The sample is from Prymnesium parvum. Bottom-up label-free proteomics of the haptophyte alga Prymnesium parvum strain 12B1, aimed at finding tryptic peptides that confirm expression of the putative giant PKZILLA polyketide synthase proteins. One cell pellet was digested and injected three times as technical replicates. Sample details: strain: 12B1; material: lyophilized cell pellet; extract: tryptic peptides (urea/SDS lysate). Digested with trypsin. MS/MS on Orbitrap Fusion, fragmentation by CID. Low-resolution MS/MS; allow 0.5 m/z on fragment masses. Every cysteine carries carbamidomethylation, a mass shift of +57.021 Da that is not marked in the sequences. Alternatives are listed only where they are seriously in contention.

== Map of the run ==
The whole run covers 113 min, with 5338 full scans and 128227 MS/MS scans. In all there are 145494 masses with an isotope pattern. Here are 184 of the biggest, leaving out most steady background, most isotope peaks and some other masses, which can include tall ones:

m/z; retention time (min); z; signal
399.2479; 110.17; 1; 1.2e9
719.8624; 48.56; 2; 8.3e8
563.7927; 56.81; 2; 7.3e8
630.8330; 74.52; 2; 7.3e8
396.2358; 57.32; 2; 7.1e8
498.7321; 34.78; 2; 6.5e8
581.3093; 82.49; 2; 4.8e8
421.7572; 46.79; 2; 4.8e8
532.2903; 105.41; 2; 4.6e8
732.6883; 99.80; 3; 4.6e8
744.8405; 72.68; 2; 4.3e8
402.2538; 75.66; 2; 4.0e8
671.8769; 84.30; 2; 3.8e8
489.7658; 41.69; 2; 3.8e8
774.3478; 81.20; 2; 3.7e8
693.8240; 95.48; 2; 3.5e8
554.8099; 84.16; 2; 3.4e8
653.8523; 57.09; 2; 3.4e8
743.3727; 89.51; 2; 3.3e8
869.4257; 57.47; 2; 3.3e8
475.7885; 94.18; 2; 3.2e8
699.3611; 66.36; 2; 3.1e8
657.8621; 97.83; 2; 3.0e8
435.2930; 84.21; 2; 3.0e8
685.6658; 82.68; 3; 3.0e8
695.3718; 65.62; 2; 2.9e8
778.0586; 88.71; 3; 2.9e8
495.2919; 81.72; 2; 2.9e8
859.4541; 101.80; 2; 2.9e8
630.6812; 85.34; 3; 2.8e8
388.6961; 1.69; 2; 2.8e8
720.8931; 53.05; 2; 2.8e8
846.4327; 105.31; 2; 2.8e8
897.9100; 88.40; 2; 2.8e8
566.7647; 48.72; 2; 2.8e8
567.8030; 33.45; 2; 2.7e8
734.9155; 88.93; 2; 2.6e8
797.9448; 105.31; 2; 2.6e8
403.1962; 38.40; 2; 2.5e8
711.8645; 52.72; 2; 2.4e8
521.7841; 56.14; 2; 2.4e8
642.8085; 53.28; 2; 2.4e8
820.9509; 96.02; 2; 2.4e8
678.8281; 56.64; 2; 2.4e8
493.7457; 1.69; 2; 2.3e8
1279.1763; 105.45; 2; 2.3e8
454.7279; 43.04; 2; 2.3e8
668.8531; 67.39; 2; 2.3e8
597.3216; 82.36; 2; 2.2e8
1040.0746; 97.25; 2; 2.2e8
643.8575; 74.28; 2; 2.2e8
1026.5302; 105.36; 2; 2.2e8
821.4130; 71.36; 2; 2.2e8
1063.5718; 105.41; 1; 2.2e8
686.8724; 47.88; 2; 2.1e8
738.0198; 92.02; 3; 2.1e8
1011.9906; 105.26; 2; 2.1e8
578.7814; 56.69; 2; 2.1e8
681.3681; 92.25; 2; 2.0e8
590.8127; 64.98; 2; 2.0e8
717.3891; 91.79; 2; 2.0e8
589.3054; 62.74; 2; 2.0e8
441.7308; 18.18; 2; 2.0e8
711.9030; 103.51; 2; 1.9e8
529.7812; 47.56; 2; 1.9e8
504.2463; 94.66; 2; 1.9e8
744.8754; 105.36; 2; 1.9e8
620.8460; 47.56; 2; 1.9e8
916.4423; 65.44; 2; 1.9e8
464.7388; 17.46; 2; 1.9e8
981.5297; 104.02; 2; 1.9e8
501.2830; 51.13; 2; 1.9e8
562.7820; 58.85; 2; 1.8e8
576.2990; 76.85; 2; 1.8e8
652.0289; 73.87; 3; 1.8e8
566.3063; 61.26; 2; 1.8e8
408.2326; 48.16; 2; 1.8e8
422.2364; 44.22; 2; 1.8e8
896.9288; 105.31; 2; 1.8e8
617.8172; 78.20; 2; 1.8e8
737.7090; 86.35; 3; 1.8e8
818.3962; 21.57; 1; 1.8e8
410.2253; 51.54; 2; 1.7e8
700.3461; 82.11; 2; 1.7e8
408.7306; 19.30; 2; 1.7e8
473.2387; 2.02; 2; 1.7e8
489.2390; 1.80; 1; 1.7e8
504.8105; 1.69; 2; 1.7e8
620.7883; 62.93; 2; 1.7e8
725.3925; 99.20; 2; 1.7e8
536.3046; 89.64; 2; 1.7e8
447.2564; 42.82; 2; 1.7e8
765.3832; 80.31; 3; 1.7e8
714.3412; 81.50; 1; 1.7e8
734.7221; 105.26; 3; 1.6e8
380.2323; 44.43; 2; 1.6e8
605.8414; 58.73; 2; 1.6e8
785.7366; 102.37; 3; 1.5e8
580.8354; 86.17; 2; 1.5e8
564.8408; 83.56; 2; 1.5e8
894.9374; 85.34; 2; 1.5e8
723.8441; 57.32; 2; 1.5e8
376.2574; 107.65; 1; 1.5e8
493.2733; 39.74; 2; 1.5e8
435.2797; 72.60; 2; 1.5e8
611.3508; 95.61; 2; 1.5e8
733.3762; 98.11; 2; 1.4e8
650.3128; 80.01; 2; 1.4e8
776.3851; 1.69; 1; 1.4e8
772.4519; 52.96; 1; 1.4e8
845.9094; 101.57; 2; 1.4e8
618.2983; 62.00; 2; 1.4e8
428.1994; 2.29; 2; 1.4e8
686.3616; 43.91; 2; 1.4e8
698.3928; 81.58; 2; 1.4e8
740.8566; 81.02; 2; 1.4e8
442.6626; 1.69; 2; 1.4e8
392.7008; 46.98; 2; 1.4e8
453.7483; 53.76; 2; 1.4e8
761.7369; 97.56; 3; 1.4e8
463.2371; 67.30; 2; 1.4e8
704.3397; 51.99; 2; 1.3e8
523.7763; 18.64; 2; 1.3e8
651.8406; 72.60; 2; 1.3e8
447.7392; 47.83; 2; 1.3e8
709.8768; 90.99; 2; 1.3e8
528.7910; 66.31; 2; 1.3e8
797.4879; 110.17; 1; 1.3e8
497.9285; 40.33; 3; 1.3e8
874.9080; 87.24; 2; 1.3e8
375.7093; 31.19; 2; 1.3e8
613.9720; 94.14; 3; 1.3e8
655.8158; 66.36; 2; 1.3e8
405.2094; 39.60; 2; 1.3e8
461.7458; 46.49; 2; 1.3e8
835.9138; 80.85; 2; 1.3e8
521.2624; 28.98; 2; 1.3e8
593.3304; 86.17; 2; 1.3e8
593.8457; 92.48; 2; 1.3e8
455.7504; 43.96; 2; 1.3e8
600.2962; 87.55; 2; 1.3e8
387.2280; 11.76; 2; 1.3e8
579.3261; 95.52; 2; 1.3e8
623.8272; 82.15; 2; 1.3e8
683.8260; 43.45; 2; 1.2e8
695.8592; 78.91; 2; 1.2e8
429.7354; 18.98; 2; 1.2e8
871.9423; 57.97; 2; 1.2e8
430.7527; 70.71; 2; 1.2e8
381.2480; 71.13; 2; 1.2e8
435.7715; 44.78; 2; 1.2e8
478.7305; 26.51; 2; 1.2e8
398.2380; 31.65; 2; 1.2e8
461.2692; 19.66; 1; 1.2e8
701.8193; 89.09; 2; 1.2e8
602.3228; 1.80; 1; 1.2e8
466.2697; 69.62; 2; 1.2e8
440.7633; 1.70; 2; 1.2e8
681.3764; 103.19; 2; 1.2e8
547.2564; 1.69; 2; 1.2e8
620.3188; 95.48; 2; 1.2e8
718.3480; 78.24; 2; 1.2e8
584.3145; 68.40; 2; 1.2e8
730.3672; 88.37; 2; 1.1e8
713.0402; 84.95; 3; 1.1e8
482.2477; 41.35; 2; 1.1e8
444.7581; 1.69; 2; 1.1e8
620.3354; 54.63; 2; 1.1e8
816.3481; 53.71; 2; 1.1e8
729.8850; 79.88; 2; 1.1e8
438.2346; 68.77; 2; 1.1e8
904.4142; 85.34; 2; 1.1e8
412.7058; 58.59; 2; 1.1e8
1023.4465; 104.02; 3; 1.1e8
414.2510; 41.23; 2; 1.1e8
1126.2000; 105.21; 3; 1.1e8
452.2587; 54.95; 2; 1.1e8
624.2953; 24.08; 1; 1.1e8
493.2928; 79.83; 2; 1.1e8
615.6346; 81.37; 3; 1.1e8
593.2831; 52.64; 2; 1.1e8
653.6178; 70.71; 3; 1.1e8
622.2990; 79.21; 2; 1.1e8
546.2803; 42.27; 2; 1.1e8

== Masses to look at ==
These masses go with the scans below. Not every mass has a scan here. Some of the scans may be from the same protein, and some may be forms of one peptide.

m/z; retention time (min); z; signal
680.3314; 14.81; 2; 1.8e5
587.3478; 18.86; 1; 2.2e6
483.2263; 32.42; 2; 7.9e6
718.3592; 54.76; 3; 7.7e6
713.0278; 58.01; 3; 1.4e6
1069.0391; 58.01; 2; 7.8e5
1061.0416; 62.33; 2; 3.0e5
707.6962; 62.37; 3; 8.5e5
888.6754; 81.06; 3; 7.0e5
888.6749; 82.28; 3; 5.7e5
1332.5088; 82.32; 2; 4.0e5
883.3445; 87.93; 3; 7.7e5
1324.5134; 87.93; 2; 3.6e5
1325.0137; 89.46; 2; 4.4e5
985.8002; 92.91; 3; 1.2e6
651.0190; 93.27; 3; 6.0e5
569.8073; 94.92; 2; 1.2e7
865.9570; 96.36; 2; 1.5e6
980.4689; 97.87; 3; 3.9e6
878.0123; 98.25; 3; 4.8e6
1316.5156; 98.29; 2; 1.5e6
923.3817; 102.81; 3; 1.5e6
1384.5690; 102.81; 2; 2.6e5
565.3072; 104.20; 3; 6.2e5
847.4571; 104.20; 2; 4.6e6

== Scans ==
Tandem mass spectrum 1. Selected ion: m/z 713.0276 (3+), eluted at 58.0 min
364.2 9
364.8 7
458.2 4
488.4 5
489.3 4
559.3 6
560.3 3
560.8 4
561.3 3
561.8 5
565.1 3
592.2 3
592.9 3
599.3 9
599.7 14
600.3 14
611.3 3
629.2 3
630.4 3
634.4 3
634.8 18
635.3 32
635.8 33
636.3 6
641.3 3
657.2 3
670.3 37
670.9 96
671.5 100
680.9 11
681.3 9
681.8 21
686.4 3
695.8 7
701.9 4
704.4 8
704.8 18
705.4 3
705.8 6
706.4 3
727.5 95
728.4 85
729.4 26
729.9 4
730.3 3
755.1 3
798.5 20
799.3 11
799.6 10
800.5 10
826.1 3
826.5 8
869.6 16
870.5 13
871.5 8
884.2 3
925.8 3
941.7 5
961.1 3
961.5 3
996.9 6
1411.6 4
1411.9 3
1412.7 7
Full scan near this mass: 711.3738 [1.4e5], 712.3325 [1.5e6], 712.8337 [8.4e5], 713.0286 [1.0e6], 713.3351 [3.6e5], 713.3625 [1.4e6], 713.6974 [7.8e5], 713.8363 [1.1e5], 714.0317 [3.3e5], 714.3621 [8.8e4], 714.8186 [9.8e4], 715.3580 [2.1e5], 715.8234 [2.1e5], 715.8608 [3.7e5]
Possible peptides:
1) AGVM[Oxidation]VGGGGGGAPAAAAAAPAAGAAAAK: moderate
2) AGVMVGGGGGGAP[Oxidation]AAAAAAPAAGAAAAK: very low
From: Uncharacterized protein (AB1Y20_000961, A0AB34KAM7)
Labelled peaks for the leading candidate: 488.4 y6, 559.3 y7, 727.5 y9, 364.2 y9(2+), 798.5 y10, 869.6 y11, 599.7 b16(2+), 635.3 b17(2+), 670.3 b18(2+), 799.3 y10 13C

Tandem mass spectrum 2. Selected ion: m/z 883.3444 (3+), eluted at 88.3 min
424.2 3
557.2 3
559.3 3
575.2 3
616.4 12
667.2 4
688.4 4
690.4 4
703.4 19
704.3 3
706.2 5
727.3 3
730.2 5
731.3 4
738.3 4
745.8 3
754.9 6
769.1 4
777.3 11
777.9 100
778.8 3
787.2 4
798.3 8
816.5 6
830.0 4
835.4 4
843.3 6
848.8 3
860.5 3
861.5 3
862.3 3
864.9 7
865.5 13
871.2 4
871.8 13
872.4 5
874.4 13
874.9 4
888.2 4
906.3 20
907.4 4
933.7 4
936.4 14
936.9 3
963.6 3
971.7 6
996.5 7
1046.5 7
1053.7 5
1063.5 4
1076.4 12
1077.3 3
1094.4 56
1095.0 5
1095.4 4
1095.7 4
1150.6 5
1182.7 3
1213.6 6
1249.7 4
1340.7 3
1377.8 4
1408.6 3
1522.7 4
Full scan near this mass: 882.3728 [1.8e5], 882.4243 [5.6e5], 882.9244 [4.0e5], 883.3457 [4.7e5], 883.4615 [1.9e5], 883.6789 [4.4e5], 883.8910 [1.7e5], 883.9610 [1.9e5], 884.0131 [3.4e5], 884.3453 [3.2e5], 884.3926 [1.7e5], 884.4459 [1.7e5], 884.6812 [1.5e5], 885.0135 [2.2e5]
Possible peptides:
1) ASPM[Oxidation]GDMAEGMPDCEGPTMYDLEK: high
From: Uncharacterized protein (AB1Y20_000961, A0AB34KAM7)
Labelled peaks: 996.5 y8, 777.9 y13(2+), 843.3 y14(2+), 871.8 y15(2+), 936.4 y16(2+), 1095.0 y19(2+), 575.2 b6, 706.2 b7, 777.3 b8, 906.3 b9, 1094.4 b11, 557.2 b6-18, 1076.4 b11-18, 907.4 b9 13C, 1077.3 b11-18 13C

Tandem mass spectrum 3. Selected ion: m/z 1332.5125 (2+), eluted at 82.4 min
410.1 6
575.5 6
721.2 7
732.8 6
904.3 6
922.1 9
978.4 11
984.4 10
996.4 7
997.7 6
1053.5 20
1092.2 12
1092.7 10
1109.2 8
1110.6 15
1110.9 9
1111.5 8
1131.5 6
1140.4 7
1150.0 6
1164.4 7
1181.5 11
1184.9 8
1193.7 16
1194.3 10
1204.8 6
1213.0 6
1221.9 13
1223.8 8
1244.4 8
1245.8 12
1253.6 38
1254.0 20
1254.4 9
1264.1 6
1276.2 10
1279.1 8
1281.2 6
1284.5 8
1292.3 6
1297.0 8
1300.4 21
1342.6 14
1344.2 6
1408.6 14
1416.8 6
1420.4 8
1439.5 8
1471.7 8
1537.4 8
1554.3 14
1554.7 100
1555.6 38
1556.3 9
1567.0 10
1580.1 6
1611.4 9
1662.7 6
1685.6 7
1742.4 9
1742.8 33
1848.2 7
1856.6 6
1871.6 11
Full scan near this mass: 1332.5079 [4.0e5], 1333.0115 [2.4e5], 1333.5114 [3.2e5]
Relative to scan 2, this peptide measures about 16.00 Da heavier. The peaks in common include that scan's y8. Shifted by that mass: scan 2's b9 to 922.1, b11 to 1110.6.
Possible peptides:
1) ASPM[Oxidation]GDM[Oxidation]AEGMPDCEGPTMYDLEK: very high
From: Uncharacterized protein (AB1Y20_000961, A0AB34KAM7)
Labelled peaks: 996.4 y8, 1053.5 y9, 1342.6 y11, 1554.7 y13, 1685.6 y14, 1742.8 y15, 1871.6 y16, 1131.5 y20(2+), 1253.6 y22(2+), 1297.0 y23(2+), 922.1 b9, 1110.6 b11, 1611.4 b15, 978.4 y8-18, 1439.5 y12-18, 904.3 b9-18, 1092.2 b11-18, 1555.6 y13 13C

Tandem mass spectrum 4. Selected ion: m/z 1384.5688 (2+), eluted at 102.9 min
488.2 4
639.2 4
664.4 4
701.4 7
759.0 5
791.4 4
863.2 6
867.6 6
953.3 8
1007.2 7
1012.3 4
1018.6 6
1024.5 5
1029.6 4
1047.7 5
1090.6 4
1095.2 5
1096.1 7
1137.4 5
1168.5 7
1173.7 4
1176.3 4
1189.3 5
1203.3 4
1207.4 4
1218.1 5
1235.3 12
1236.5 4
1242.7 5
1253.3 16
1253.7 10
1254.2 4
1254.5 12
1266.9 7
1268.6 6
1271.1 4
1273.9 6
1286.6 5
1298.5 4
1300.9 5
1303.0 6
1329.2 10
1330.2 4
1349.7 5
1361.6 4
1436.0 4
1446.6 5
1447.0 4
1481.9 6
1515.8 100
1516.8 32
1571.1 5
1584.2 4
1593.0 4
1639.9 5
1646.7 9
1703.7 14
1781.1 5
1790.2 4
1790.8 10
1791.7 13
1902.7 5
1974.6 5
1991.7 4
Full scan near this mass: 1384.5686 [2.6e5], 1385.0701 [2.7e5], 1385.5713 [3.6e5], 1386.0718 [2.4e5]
Possible peptides:
1) AM[Oxidation]VDACNEASGMPGFNYACDFVTPK: high
From: Uncharacterized protein (AB1Y20_000961, A0AB34KAM7)
Labelled peaks: 1361.6 y11, 1515.8 y13, 1646.7 y14, 1703.7 y15, 1790.8 y16, 1168.5 y21(2+), 664.4 b6, 1253.3 b12, 1902.7 b18, 1235.3 b12-18, 1516.8 y13 13C, 1791.7 y16 13C

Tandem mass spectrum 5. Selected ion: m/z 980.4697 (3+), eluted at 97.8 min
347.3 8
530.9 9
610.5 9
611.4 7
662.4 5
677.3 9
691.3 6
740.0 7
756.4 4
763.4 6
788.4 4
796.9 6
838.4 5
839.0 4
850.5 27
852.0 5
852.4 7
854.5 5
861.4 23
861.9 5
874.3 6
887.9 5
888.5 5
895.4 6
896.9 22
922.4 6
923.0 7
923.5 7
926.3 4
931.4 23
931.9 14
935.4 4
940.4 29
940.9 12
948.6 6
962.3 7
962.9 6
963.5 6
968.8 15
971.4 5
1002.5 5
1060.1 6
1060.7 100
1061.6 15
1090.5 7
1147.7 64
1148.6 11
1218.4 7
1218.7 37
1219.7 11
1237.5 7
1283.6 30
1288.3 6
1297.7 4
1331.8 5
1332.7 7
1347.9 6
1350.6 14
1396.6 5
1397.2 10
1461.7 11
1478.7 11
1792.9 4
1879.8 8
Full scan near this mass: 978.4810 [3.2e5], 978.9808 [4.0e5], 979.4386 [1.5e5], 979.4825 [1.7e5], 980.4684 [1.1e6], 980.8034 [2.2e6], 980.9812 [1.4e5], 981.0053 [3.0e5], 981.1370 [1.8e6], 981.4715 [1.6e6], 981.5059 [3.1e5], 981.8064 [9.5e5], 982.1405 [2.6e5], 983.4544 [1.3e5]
Possible peptides:
1) MHLASTDYGNFLQNEASPISTTTLAEK: very high
From: V-type proton ATPase subunit (AB1Y20_019006, A0AB34JRY3)
Labelled peaks: 347.3 y3, 662.4 y6, 763.4 y7, 850.5 y8, 1060.7 y10, 530.9 y10(2+), 1147.7 y11, 1218.7 y12, 1347.9 y13, 1461.7 y14, 852.0 y16(2+), 756.4 b7, 1090.5 b10, 1237.5 b11, 1350.6 b12, 1478.7 b13, 740.0 b13(2+), 796.9 b14(2+), 861.4 b15(2+), 1792.9 b16, 896.9 b16(2+), 1879.8 b17, 940.4 b17(2+), 1397.2 b26(2+), 1288.3 b24-18(2+), 931.4 b17-18(2+) or y26-17(3+), 1061.6 y10 13C, 1148.6 y11 13C, 1219.7 y12 13C

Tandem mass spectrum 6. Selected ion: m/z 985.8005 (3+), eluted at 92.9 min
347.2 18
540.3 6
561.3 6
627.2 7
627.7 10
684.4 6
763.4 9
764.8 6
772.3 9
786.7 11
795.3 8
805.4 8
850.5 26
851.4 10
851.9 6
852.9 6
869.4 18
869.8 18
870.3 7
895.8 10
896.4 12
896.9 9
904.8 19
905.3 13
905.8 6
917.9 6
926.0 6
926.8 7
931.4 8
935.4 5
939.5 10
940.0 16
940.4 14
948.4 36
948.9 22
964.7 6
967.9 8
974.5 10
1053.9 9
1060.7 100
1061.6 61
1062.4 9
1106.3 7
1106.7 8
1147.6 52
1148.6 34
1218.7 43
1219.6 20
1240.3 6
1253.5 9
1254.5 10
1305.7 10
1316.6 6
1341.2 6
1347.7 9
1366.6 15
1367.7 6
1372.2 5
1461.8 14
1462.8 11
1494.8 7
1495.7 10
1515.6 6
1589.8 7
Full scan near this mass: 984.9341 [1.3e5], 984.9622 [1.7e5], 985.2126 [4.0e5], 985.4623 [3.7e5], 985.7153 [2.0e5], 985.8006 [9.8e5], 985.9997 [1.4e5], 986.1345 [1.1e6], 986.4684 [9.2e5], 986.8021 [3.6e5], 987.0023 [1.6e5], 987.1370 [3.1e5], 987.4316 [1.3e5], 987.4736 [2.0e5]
Against scan 5, the neutral mass is about 15.99 Da heavier. Shared peaks include scan 5's y7, y8, y10, y11, y12, y13, y14 and y16(2+). Shifted by that mass: that scan's b7 to 772.3, b10 to 1106.7, b11 to 1253.5, b12 to 1366.6, b13 to 1494.8.
Possible peptides:
1) M[Oxidation]HLASTDYGNFLQNEASPISTTTLAEK: very high
From: V-type proton ATPase subunit (AB1Y20_019006, A0AB34JRY3)
Labelled peaks: 347.2 y3, 561.3 y5, 763.4 y7, 850.5 y8, 1060.7 y10, 1147.6 y11, 1218.7 y12, 1347.7 y13, 1461.8 y14, 1589.8 y15, 795.3 y15(2+), 851.9 y16(2+), 926.0 y17(2+), 772.3 b7, 935.4 b8, 1106.7 b10, 1253.5 b11, 627.2 b11(2+), 1366.6 b12, 1494.8 b13, 869.8 b15(2+), 904.8 b16(2+), 948.4 b17(2+), 1053.9 b19(2+), 974.5 b9-18, 939.5 b17-18(2+), 896.4 b16-17(2+) or b16-18(2+), 851.4 y8 13C, 1061.6 y10 13C, 1148.6 y11 13C, 1219.6 y12 13C, 1367.7 b12 13C, 1462.8 y14 13C

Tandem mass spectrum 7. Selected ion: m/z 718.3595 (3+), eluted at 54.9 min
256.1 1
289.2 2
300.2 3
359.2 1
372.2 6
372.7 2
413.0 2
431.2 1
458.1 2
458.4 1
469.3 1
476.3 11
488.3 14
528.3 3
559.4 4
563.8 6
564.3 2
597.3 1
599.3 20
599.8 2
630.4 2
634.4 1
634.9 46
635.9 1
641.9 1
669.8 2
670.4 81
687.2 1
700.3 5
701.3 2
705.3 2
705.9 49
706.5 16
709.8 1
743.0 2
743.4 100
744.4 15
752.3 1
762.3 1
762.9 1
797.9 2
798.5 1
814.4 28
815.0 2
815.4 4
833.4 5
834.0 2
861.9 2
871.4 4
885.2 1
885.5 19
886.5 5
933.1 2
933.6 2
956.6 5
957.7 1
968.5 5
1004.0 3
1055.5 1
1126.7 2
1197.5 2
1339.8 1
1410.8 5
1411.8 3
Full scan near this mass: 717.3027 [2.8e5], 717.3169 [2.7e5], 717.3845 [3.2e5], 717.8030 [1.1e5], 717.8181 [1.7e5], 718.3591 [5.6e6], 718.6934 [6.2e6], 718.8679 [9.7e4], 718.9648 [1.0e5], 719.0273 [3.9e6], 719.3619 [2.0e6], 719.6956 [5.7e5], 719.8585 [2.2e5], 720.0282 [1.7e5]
Possible peptides:
1) AGVMVGGGGGGAP[Oxidation]AAAAAAP[Oxidation]AAGAAAAK: very low
2) AGVM[Oxidation]VGGGGGGAPAAAAAAP[Oxidation]AAGAAAAK: very low
From: Uncharacterized protein (AB1Y20_000961, A0AB34KAM7), if the peptide is right
Labelled peaks for the leading candidate: 289.2 y3, 488.3 y6, 559.4 y7, 630.4 y8, 743.4 y9, 814.4 y10, 885.5 y11, 956.6 y12, 871.4 b12, 1055.5 b14, 528.3 b14(2+), 563.8 b15(2+), 599.3 b16(2+), 634.9 b17(2+), 670.4 b18(2+), 833.4 b22(2+), 933.1 b25(2+), 968.5 b26(2+), 705.9 y18(2+) or b19(2+), 744.4 y9 13C, 886.5 y11 13C, 957.7 y12 13C

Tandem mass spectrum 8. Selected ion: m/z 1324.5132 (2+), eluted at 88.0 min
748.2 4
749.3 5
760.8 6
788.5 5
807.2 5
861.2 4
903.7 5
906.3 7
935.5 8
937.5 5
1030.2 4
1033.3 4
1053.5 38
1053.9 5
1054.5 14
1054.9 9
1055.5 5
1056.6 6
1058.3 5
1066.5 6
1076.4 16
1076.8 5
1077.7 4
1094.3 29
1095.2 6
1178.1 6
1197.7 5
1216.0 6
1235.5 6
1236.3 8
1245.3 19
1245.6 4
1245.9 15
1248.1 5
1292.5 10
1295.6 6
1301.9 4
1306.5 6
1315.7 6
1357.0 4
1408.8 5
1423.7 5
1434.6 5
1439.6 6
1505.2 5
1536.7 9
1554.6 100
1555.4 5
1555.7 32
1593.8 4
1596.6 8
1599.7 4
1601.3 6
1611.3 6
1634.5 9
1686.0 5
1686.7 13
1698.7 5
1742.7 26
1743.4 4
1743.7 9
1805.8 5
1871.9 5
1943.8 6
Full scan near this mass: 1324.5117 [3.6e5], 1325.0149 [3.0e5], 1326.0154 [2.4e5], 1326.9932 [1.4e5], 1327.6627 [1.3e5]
Possible peptides:
1) ASPM[Oxidation]GDMAEGMPDCEGPTMYDLEK: low
2) ASPMGDM[Oxidation]AEGMPDCEGPTMYDLEK: low
From: Uncharacterized protein (AB1Y20_000961, A0AB34KAM7)
Labelled peaks for the leading candidate: 1053.5 y9, 1554.6 y13, 1742.7 y15, 1245.3 y22(2+), 906.3 b9, 1094.3 b11, 1306.5 b13, 1439.6 y12-18, 1536.7 y13-18, 1076.4 b11-18, 1634.5 b16-18, 749.3 a8, 935.5 a10, 1066.5 a11, 1095.2 b11 13C

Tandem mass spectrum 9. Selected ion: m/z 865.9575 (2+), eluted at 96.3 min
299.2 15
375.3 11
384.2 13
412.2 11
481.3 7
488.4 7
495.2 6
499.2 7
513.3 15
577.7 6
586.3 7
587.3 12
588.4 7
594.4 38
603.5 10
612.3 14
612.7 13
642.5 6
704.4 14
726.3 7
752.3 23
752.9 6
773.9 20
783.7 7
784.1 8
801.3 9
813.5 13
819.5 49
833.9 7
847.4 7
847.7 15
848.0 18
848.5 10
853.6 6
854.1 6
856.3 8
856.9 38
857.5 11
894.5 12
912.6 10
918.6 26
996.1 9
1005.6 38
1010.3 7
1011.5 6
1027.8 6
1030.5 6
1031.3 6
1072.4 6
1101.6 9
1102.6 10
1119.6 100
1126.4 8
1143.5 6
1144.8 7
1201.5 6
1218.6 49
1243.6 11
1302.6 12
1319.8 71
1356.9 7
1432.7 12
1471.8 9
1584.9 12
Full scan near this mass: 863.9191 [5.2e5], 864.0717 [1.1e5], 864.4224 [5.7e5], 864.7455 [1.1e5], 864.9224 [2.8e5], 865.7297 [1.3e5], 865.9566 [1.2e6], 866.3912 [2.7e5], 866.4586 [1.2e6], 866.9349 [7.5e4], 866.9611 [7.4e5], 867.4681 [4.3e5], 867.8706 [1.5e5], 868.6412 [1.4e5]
Possible peptides:
1) AINITVNSVDTDLDLK: very high
From: V-type proton ATPase subunit (AB1Y20_019006, A0AB34JRY3)
Labelled peaks: 375.3 y3, 488.4 y4, 603.5 y5, 704.4 y6, 819.5 y7, 918.6 y8, 1005.6 y9, 1119.6 y10, 1218.6 y11, 1319.8 y12, 1432.7 y13, 773.9 y14(2+), 299.2 b3, 412.2 b4, 513.3 b5, 612.3 b6, 726.3 b7, 813.5 b8, 912.6 b9, 1027.8 b10, 1243.6 b12, 1356.9 b13, 1471.8 b14, 1584.9 b15, 586.3 y5-17, 1101.6 y10-18, 1102.6 y10-17, 1201.5 y11-17, 1302.6 y12-17, 495.2 b5-18, 594.4 b6-18, 894.5 b9-18, 856.9 precursor-18(2+)

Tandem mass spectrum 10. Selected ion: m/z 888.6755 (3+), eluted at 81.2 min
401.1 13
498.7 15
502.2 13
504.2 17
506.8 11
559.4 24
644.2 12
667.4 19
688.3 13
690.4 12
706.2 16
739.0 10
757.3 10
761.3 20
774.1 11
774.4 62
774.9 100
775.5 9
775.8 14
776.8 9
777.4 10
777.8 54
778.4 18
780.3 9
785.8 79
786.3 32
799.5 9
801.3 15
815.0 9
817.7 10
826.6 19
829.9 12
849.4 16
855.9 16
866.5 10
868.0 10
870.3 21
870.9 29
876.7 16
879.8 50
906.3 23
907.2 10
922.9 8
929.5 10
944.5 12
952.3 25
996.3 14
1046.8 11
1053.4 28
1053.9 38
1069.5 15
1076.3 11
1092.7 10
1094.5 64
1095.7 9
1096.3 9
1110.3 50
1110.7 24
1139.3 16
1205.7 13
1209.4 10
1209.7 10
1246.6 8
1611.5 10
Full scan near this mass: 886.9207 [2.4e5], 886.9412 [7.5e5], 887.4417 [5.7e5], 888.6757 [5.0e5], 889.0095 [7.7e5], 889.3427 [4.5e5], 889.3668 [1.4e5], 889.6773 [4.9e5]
Same neutral mass as scan 3, at another charge. A modification may sit on another residue here, which would move the fragments between the two sites. Recurring here: that scan's b11, b15 and y8.
Possible peptides:
1) ASPMGDM[Oxidation]AEGM[Oxidation]PDCEGPTMYDLEK: low
2) ASPMGDM[Oxidation]AEGMPDCEGPTM[Oxidation]YDLEK: very low
3) ASPM[Oxidation]GDMAEGM[Oxidation]PDCEGPTMYDLEK: very low
From: Uncharacterized protein (AB1Y20_000961, A0AB34KAM7)
Labelled peaks for the leading candidate: 504.2 y4, 667.4 y5, 996.3 y8, 498.7 y8(2+), 777.8 y13(2+), 879.8 y15(2+), 944.5 y16(2+), 1053.9 y18(2+), 559.4 b6, 706.2 b7, 777.4 b8, 906.3 b9, 1110.3 b11, 1611.5 b15, 780.3 y6-18, 688.3 b7-18, 907.2 b9 13C

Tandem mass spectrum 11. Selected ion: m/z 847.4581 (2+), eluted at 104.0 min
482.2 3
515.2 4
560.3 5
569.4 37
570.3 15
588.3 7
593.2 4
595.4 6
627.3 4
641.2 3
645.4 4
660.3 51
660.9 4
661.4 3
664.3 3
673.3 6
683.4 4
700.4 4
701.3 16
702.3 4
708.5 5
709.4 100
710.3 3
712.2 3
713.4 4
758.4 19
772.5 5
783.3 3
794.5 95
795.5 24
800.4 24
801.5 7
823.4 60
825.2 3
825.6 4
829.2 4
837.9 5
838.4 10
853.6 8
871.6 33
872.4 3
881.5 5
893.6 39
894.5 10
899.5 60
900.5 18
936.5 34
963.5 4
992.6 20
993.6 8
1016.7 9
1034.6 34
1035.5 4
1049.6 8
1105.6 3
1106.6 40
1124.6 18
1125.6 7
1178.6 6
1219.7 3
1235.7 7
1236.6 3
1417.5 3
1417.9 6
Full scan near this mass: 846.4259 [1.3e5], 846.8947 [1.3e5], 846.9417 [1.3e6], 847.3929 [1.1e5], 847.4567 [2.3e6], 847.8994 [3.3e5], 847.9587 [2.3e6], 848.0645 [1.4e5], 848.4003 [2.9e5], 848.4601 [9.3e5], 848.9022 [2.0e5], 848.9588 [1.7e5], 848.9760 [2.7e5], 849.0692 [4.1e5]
Possible peptides:
1) LYPTIGLLYPEATSR: very high
From: V-type proton ATPase subunit (AB1Y20_019006, A0AB34JRY3)
Labelled peaks: 660.3 y6, 823.4 y7, 936.5 y8, 1049.6 y9, 1106.6 y10, 1219.7 y11, 660.9 y12(2+), 1417.9 y13, 709.4 y13(2+), 588.3 b5, 645.4 b6, 758.4 b7, 871.6 b8, 1034.6 b9, 627.3 b6-18, 853.6 b8-18, 1016.7 b9-18, 560.3 a5, 838.4 precursor-18(2+), 872.4 b8 13C, 1035.5 b9 13C

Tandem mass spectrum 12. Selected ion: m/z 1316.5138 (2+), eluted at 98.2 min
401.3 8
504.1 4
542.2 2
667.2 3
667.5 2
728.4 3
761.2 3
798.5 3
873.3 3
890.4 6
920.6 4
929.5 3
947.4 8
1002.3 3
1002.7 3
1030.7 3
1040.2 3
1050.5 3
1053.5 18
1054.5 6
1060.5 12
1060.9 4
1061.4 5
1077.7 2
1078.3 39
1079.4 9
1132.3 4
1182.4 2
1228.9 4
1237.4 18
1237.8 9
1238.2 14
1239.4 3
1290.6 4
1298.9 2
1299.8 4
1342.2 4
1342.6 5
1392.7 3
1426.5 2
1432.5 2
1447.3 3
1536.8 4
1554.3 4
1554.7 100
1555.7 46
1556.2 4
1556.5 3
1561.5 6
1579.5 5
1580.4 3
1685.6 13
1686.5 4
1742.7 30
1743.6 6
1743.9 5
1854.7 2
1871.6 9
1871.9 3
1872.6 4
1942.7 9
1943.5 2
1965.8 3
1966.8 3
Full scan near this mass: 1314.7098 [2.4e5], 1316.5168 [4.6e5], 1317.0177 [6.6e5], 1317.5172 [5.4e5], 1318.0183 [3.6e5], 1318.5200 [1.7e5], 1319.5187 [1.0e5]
Relative to scan 2, the neutral mass is about 16.00 Da lighter. Shifted by that mass: scan 2's b8 to 761.2, b9 to 890.4, b11 to 1078.3.
Possible peptides:
1) ASPMGDMAEGMPDCEGPTMYDLEK: very high
From: Uncharacterized protein (AB1Y20_000961, A0AB34KAM7)
Labelled peaks: 504.1 y4, 667.2 y5, 798.5 y6, 1053.5 y9, 1182.4 y10, 1342.6 y11, 1554.7 y13, 1685.6 y14, 1742.7 y15, 1871.6 y16, 1942.7 y17, 1237.4 y22(2+), 761.2 b8, 890.4 b9, 947.4 b10, 1078.3 b11, 1290.6 b13, 1579.5 b15, 1965.8 b19, 1854.7 y16-17, 542.2 b6-17, 873.3 b9-17, 929.5 b10-18, 1060.5 b11-18, 1432.5 b14-18, 1561.5 b15-18, 1050.5 a11, 1054.5 y9 13C, 1079.4 b11 13C, 1555.7 y13 13C, 1580.4 b15 13C, 1686.5 y14 13C, 1743.6 y15 13C, 1966.8 b19 13C

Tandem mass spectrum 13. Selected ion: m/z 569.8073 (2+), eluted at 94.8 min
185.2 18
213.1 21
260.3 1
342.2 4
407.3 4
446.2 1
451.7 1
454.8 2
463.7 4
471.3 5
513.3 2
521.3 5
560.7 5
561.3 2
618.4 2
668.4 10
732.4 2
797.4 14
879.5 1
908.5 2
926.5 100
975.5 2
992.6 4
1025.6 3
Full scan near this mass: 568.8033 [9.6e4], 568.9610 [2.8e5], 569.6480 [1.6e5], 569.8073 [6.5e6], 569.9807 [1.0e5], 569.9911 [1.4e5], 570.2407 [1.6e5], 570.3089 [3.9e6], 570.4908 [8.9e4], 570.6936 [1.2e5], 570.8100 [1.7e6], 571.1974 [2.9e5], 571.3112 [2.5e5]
Possible peptides:
1) LVEEFNFLK: very high
From: V-type proton ATPase subunit (AB1Y20_019006, A0AB34JRY3)
Labelled peaks: 260.3 y2, 407.3 y3, 521.3 y4, 668.4 y5, 797.4 y6, 926.5 y7, 463.7 y7(2+), 1025.6 y8, 513.3 y8(2+), 213.1 b2, 342.2 b3, 471.3 b4, 618.4 b5, 732.4 b6, 879.5 b7, 992.6 b8, 908.5 y7-18, 454.8 y7-18(2+), 975.5 b8-17, 185.2 a2

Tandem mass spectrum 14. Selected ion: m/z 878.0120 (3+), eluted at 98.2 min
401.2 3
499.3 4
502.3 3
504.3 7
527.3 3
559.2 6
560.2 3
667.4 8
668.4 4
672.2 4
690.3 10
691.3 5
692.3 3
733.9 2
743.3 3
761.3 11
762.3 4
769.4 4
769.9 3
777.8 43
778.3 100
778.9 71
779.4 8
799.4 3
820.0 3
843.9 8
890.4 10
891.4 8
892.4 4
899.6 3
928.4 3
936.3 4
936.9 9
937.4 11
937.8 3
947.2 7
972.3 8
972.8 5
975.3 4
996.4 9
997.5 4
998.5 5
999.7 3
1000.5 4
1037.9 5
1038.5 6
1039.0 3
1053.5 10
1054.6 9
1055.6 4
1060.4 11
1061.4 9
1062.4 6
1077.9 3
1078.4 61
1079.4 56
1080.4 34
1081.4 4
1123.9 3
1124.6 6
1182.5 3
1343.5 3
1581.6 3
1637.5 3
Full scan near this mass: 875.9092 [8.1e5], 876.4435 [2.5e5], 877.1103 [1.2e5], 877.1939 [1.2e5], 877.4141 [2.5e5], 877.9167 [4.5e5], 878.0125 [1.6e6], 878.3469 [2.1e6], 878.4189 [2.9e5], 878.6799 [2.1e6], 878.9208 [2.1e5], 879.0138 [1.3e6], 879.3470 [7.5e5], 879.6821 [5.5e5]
Same neutral mass as scan 12, in a different charge state and at about the same time. The peaks in common include that scan's b8, b9, b10, b11, y4, y5, y9 and y10.
Possible peptides:
1) ASPMGDMAEGMPDCEGPTMYDLEK: very high
From: Uncharacterized protein (AB1Y20_000961, A0AB34KAM7)
Labelled peaks: 504.3 y4, 667.4 y5, 996.4 y8, 1053.5 y9, 527.3 y9(2+), 1182.5 y10, 777.8 y13(2+), 936.9 y16(2+), 559.2 b6, 690.3 b7, 761.3 b8, 890.4 b9, 947.2 b10, 1078.4 b11, 743.3 b8-18, 1060.4 b11-18, 560.2 b6 13C, 668.4 y5 13C, 691.3 b7 13C, 762.3 b8 13C, 997.5 y8 13C, 1061.4 b11-18 13C

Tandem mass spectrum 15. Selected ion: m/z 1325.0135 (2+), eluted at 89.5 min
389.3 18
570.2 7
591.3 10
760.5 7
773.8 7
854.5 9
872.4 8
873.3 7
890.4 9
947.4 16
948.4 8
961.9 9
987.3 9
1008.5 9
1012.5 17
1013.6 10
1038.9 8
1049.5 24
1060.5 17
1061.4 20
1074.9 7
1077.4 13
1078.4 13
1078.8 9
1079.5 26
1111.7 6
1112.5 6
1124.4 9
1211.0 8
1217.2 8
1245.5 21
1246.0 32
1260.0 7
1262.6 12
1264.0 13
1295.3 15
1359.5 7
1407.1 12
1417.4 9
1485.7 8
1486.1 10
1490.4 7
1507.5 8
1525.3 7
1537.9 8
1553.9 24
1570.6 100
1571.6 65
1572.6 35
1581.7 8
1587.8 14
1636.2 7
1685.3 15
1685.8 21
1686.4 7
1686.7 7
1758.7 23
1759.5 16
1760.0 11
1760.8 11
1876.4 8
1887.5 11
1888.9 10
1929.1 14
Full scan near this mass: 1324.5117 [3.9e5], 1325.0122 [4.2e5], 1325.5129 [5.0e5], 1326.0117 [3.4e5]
Possible peptides:
1) ASPMGDMAEGMPDCEGPTM[Oxidation]YDLEK via the M+1 peak: high
From: Uncharacterized protein (AB1Y20_000961, A0AB34KAM7)
Labelled peaks: 389.3 y3, 1012.5 y8, 1570.6 y13, 1758.7 y15, 1245.5 y22(2+), 890.4 b9, 947.4 b10, 1078.4 b11, 872.4 b9-18, 1060.5 b11-18, 1061.4 b11-17, 948.4 b10 13C, 1013.6 y8 13C, 1571.6 y13 13C

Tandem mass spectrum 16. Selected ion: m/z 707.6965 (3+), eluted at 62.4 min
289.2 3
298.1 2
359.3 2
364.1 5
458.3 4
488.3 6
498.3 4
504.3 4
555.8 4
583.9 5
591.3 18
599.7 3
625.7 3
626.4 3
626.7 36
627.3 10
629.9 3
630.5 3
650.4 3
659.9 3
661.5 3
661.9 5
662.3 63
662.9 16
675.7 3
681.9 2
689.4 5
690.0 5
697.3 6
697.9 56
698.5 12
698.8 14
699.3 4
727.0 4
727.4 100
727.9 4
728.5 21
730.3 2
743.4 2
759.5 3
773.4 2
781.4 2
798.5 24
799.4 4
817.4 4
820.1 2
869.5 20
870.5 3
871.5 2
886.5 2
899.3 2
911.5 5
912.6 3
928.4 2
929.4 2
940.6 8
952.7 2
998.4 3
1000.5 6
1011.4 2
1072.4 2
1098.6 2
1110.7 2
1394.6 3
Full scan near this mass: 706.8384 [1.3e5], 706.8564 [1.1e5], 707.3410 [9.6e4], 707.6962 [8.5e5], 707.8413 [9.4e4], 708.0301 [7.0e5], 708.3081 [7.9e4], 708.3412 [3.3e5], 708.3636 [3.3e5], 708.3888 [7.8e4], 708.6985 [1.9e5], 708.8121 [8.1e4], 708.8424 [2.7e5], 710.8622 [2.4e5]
Possible peptides:
1) AGVMVGGGGGGAPAAAAAAPAAGAAAAK: high
From: Uncharacterized protein (AB1Y20_000961, A0AB34KAM7)
Labelled peaks: 289.2 y3, 488.3 y6, 630.5 y8, 727.4 y9, 798.5 y10, 869.5 y11, 940.6 y12, 661.5 y17(2+), 690.0 y18(2+), 359.3 b4, 458.3 b5, 743.4 b10, 1110.7 b15, 555.8 b15(2+), 591.3 b16(2+), 626.7 b17(2+), 662.3 b18(2+), 1394.6 b19, 697.9 b19(2+), 952.7 b26(2+), 799.4 y10 13C, 870.5 y11 13C

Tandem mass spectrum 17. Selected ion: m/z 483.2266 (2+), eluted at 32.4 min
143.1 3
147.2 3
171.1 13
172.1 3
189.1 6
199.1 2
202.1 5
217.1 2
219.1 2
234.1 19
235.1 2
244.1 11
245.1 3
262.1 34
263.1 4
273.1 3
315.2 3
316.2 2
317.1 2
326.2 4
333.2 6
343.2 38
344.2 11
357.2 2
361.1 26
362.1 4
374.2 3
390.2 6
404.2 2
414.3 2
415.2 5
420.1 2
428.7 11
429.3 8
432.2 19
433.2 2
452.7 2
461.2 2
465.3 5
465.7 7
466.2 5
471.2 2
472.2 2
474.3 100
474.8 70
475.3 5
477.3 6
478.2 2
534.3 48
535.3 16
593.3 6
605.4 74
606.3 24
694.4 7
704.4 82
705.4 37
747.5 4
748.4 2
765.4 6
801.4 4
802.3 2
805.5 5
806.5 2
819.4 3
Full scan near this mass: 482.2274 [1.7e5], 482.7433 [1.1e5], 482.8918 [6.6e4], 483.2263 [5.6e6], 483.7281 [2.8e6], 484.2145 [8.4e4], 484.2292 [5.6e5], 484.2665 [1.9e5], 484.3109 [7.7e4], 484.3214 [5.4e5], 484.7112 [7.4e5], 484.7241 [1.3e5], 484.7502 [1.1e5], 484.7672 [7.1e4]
Possible peptides:
1) CTVAGSGWK: very high
From: Uncharacterized protein (AB1Y20_000961, A0AB34KAM7)
Labelled peaks: 147.2 y1, 390.2 y3, 477.3 y4, 534.3 y5, 605.4 y6, 704.4 y7, 805.5 y8, 262.1 b2, 361.1 b3, 432.2 b4, 819.4 b8, 315.2 y2-18, 244.1 b2-18, 343.2 b3-18, 414.3 b4-18, 471.2 b5-18, 801.4 b8-18, 234.1 a2, 474.3 precursor-18(2+), 362.1 b3 13C, 433.2 b4 13C, 478.2 y4 13C, 535.3 y5 13C, 606.3 y6 13C, 705.4 y7 13C, 802.3 b8-18 13C, 806.5 y8 13C

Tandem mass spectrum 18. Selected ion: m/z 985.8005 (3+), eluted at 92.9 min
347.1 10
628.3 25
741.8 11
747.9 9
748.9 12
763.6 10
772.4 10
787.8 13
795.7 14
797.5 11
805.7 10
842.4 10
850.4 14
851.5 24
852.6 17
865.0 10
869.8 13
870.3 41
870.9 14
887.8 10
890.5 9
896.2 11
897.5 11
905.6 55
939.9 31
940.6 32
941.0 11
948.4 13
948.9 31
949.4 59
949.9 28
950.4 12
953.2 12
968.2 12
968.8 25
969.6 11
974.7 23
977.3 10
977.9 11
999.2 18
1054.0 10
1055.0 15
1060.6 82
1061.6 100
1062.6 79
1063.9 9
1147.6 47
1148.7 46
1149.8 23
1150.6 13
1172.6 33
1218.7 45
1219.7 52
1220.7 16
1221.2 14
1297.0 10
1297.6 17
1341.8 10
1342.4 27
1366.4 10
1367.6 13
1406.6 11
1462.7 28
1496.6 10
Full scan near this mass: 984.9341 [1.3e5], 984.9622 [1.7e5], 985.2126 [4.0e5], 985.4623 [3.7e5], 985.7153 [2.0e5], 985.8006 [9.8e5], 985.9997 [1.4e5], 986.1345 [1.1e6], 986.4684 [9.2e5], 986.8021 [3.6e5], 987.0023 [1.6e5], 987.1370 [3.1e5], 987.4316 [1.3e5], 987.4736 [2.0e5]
Same precursor as scan 6 and at about the same time. Shared peaks include that scan's b15(2+), b17(2+), y3, y7, y8, y10, y12 and y15(2+).
Possible peptides:
1) M[Oxidation]HLASTDYGNFLQNEASPISTTTLAEK: high
From: V-type proton ATPase subunit (AB1Y20_019006, A0AB34JRY3)
Labelled peaks: 347.1 y3, 763.6 y7, 850.4 y8, 1060.6 y10, 1218.7 y12, 795.7 y15(2+), 772.4 b7, 747.9 b13(2+), 869.8 b15(2+), 948.9 b17(2+), 1147.6 y11 or b21(2+)

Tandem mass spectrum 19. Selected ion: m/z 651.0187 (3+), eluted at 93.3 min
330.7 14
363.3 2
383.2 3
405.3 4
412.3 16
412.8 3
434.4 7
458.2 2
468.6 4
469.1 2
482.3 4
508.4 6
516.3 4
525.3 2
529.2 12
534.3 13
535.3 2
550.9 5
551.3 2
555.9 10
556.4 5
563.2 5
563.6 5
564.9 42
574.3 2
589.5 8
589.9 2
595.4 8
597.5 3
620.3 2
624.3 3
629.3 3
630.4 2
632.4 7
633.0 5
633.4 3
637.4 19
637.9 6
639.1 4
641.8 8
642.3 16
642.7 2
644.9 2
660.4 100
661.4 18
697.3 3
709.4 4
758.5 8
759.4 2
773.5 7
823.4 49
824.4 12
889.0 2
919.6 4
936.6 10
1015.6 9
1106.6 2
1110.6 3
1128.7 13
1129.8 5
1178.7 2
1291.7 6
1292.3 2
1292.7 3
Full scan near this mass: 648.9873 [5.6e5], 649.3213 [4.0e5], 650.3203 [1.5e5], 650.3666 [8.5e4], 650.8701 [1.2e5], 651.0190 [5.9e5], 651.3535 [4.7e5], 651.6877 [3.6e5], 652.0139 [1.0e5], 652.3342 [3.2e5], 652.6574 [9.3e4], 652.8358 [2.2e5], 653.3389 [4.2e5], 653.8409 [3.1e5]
Against scan 11, this peptide measures about 257.13 Da heavier. Recurring here: scan 11's y6, y7, y8, y10 and y13(2+). Moved by the same mass: that scan's b7 to 1015.6 (b9 here), b8 to 1128.7 (b10 here), b9 to 1291.7 (b11 here).
Possible peptides:
1) EKLYPTIGLLYPEATSR: very high
From: V-type proton ATPase subunit (AB1Y20_019006, A0AB34JRY3)
Labelled peaks: 363.3 y3, 434.4 y4, 660.4 y6, 330.7 y6(2+), 823.4 y7, 412.3 y7(2+), 936.6 y8, 525.3 y9(2+), 1106.6 y10, 709.4 y13(2+), 534.3 b4, 1015.6 b9, 508.4 b9(2+), 1128.7 b10, 564.9 b10(2+), 1291.7 b11, 889.0 b16(2+), 642.3 y6-18, 555.9 b10-18(2+), 637.4 b11-18(2+), 535.3 b4 13C, 661.4 y6 13C, 824.4 y7 13C, 1129.8 b10 13C

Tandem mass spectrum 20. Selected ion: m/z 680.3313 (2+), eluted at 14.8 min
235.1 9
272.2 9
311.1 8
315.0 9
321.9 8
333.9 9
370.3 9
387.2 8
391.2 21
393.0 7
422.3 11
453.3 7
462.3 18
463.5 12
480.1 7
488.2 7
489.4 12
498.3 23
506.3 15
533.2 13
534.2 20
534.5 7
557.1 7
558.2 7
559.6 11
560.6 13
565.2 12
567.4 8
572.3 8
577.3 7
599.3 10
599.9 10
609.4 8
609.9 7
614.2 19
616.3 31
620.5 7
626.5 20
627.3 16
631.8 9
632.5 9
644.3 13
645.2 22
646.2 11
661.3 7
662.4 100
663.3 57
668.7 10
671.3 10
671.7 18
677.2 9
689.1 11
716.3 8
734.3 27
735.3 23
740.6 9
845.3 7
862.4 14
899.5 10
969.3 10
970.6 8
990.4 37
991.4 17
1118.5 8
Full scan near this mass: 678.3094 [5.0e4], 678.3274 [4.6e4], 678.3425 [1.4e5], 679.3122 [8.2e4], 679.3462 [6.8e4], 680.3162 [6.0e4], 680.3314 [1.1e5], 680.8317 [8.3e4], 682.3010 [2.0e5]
Possible peptides:
1) AAVQGAQGGSAASER: very high
From: C2H2-type domain-containing protein (AB1Y20_015534, A0AB34K0U2)
Labelled peaks: 391.2 y3, 462.3 y4, 533.2 y5, 620.5 y6, 677.2 y7, 734.3 y8, 862.4 y9, 990.4 y11, 1118.5 y12, 370.3 b4, 498.3 b6, 626.5 b7, 969.3 b12, 716.3 y8-18, 845.3 y9-17, 609.4 b7-17 or y13(2+), 671.7 precursor-18(2+), 991.4 y11 13C

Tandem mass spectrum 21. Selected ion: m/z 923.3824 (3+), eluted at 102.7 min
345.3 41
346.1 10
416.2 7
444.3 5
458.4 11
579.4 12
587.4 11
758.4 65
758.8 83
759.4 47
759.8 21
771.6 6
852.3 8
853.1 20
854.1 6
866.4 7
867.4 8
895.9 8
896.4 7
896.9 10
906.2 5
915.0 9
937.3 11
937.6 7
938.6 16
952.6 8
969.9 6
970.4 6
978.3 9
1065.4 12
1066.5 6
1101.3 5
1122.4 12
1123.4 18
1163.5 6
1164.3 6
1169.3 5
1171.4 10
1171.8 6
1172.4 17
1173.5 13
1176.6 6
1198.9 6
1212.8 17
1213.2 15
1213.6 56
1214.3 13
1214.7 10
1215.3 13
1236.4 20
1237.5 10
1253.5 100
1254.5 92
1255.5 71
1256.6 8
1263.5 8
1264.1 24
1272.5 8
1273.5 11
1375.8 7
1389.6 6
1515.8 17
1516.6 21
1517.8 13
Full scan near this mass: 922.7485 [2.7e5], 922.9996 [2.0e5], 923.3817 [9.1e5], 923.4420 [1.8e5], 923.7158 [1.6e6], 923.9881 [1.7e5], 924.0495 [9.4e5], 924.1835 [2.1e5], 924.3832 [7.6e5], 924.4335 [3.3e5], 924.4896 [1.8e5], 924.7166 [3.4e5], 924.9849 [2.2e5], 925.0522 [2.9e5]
Possible peptides:
1) AM[Oxidation]VDACNEASGMPGFNYACDFVTPK: high
From: Uncharacterized protein (AB1Y20_000961, A0AB34KAM7)
Labelled peaks: 345.3 y3, 444.3 y4, 866.4 y7, 937.6 y8, 1515.8 y13, 758.8 y13(2+), 852.3 y15(2+), 895.9 y16(2+), 978.3 b9, 1065.4 b10, 1122.4 b11, 1253.5 b12, 1212.8 b22(2+), 416.2 b4-17, 1236.4 b12-17, 1389.6 b14-18, 1066.5 b10 13C, 1237.5 b12-17 13C, 1254.5 b12 13C

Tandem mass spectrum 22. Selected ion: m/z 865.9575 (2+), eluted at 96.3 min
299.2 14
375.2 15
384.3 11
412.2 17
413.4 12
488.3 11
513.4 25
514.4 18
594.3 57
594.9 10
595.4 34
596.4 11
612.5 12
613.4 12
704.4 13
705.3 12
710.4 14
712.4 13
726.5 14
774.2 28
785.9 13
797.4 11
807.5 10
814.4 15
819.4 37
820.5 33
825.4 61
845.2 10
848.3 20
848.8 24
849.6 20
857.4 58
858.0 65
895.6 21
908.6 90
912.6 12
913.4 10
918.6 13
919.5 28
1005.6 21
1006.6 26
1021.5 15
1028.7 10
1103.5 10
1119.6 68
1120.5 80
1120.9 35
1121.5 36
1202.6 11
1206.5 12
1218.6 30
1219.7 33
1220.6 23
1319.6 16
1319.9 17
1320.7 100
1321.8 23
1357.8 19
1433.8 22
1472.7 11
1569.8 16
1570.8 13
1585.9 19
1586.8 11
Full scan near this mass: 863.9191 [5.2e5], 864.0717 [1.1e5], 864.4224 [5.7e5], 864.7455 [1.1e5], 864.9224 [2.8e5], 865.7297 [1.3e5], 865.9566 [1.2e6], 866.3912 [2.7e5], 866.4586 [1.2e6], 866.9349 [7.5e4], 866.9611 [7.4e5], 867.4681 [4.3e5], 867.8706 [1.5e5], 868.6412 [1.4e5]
The same precursor as scan 9 and at about the same time. Recurring here: that scan's y6, y7, y8, y9, y10, y11, y12 and y14(2+).
Possible peptides:
1) AINITVNSVDTDLDLK: very high
From: V-type proton ATPase subunit (AB1Y20_019006, A0AB34JRY3)
Labelled peaks: 375.2 y3, 488.3 y4, 704.4 y6, 819.4 y7, 918.6 y8, 1005.6 y9, 1119.6 y10, 1218.6 y11, 1319.6 y12, 774.2 y14(2+), 299.2 b3, 412.2 b4, 513.4 b5, 612.5 b6, 726.5 b7, 912.6 b9, 895.6 b9-17, 384.3 a4, 857.4 precursor-18(2+)

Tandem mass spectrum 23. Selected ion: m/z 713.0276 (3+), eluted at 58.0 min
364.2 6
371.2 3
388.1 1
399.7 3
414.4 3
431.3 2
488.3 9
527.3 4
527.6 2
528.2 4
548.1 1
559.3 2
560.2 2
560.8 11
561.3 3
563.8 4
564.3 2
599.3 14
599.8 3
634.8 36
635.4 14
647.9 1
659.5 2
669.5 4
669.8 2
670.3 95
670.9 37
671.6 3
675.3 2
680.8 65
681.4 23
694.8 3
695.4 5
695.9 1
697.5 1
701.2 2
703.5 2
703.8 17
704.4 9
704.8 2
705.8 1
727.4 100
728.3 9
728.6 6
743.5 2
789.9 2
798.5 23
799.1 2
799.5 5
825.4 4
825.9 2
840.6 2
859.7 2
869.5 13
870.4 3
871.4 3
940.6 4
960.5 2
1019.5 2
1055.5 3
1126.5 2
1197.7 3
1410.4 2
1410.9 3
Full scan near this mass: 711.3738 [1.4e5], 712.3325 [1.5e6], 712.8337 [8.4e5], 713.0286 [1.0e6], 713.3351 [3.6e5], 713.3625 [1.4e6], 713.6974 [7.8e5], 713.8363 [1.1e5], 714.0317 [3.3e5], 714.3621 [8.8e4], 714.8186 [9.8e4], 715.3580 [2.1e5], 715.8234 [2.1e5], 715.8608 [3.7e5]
Relative to scan 16, the neutral mass is about 15.99 Da heavier. The peaks in common include that scan's y6, y9, y10, y11 and y12. Shifted by that mass, divided by the ion's charge: scan 16's b15 to 1126.5, b15(2+) to 563.8, b16(2+) to 599.3, b17(2+) to 634.8, b18(2+) to 670.3.
Possible peptides:
1) AGVM[Oxidation]VGGGGGGAPAAAAAAPAAGAAAAK: high
From: Uncharacterized protein (AB1Y20_000961, A0AB34KAM7)
Labelled peaks: 431.3 y5, 488.3 y6, 559.3 y7, 727.4 y9, 364.2 y9(2+), 798.5 y10, 399.7 y10(2+), 869.5 y11, 940.6 y12, 1055.5 b14, 528.2 b14(2+), 1126.5 b15, 563.8 b15(2+), 1197.7 b16, 599.3 b16(2+), 634.8 b17(2+), 670.3 b18(2+), 1410.9 b19, 825.4 b22(2+), 728.3 y9 13C, 870.4 y11 13C

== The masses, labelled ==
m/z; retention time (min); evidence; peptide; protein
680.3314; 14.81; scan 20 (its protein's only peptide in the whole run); AAVQGAQGGSAASER; C2H2-type domain-containing protein (A0AB34K0U2) (rests on one peptide)
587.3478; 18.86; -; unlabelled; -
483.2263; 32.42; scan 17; CTVAGSGWK; Uncharacterized protein (A0AB34KAM7)
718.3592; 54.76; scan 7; AGVMVGGGGGGAP[Oxidation]AAAAAAP[Oxidation]AAGAAAAK (only a guess); Uncharacterized protein (A0AB34KAM7), if the peptide is right
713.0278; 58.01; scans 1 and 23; AGVM[Oxidation]VGGGGGGAPAAAAAAPAAGAAAAK; Uncharacterized protein (A0AB34KAM7)
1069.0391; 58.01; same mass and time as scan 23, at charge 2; AGVM[Oxidation]VGGGGGGAPAAAAAAPAAGAAAAK; Uncharacterized protein (A0AB34KAM7)
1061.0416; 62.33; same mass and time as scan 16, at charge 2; AGVMVGGGGGGAPAAAAAAPAAGAAAAK; Uncharacterized protein (A0AB34KAM7)
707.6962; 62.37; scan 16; AGVMVGGGGGGAPAAAAAAPAAGAAAAK; Uncharacterized protein (A0AB34KAM7)
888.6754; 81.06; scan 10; ASPMGDM[Oxidation]AEGM[Oxidation]PDCEGPTMYDLEK (site uncertain); Uncharacterized protein (A0AB34KAM7)
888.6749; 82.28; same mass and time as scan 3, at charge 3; ASPM[Oxidation]GDM[Oxidation]AEGMPDCEGPTMYDLEK; Uncharacterized protein (A0AB34KAM7)
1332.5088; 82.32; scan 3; ASPM[Oxidation]GDM[Oxidation]AEGMPDCEGPTMYDLEK; Uncharacterized protein (A0AB34KAM7)
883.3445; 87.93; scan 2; ASPM[Oxidation]GDMAEGMPDCEGPTMYDLEK; Uncharacterized protein (A0AB34KAM7)
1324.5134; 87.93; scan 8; ASPM[Oxidation]GDMAEGMPDCEGPTMYDLEK (site uncertain); Uncharacterized protein (A0AB34KAM7)
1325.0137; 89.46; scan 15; ASPMGDMAEGMPDCEGPTM[Oxidation]YDLEK via the M+1 peak; Uncharacterized protein (A0AB34KAM7)
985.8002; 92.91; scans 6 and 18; M[Oxidation]HLASTDYGNFLQNEASPISTTTLAEK; V-type proton ATPase subunit (A0AB34JRY3)
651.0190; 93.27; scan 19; EKLYPTIGLLYPEATSR; V-type proton ATPase subunit (A0AB34JRY3)
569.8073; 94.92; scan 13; LVEEFNFLK; V-type proton ATPase subunit (A0AB34JRY3)
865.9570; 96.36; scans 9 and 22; AINITVNSVDTDLDLK; V-type proton ATPase subunit (A0AB34JRY3)
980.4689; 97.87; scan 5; MHLASTDYGNFLQNEASPISTTTLAEK; V-type proton ATPase subunit (A0AB34JRY3)
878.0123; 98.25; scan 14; ASPMGDMAEGMPDCEGPTMYDLEK; Uncharacterized protein (A0AB34KAM7)
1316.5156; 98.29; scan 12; ASPMGDMAEGMPDCEGPTMYDLEK; Uncharacterized protein (A0AB34KAM7)
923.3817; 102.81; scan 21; AM[Oxidation]VDACNEASGMPGFNYACDFVTPK; Uncharacterized protein (A0AB34KAM7)
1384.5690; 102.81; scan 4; AM[Oxidation]VDACNEASGMPGFNYACDFVTPK; Uncharacterized protein (A0AB34KAM7)
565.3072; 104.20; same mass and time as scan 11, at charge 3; LYPTIGLLYPEATSR; V-type proton ATPase subunit (A0AB34JRY3)
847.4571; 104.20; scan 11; LYPTIGLLYPEATSR; V-type proton ATPase subunit (A0AB34JRY3)

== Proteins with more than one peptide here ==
- Scans 1, 2, 3, 4, 8, 10, 12, 14, 15, 16, 17, 21 and 23: 4 peptides of Uncharacterized protein (AB1Y20_000961, A0AB34KAM7). These scans cover residues 11-68 and 81-108 of its 127 residues. Scan 7 may belong here too.
- Scans 5, 6, 9, 11, 13, 18, 19 and 22: 5 peptides of V-type proton ATPase subunit (AB1Y20_019006, A0AB34JRY3). These scans cover residues 42-68, 73-81, 215-230 and 233-249 of its 348 residues.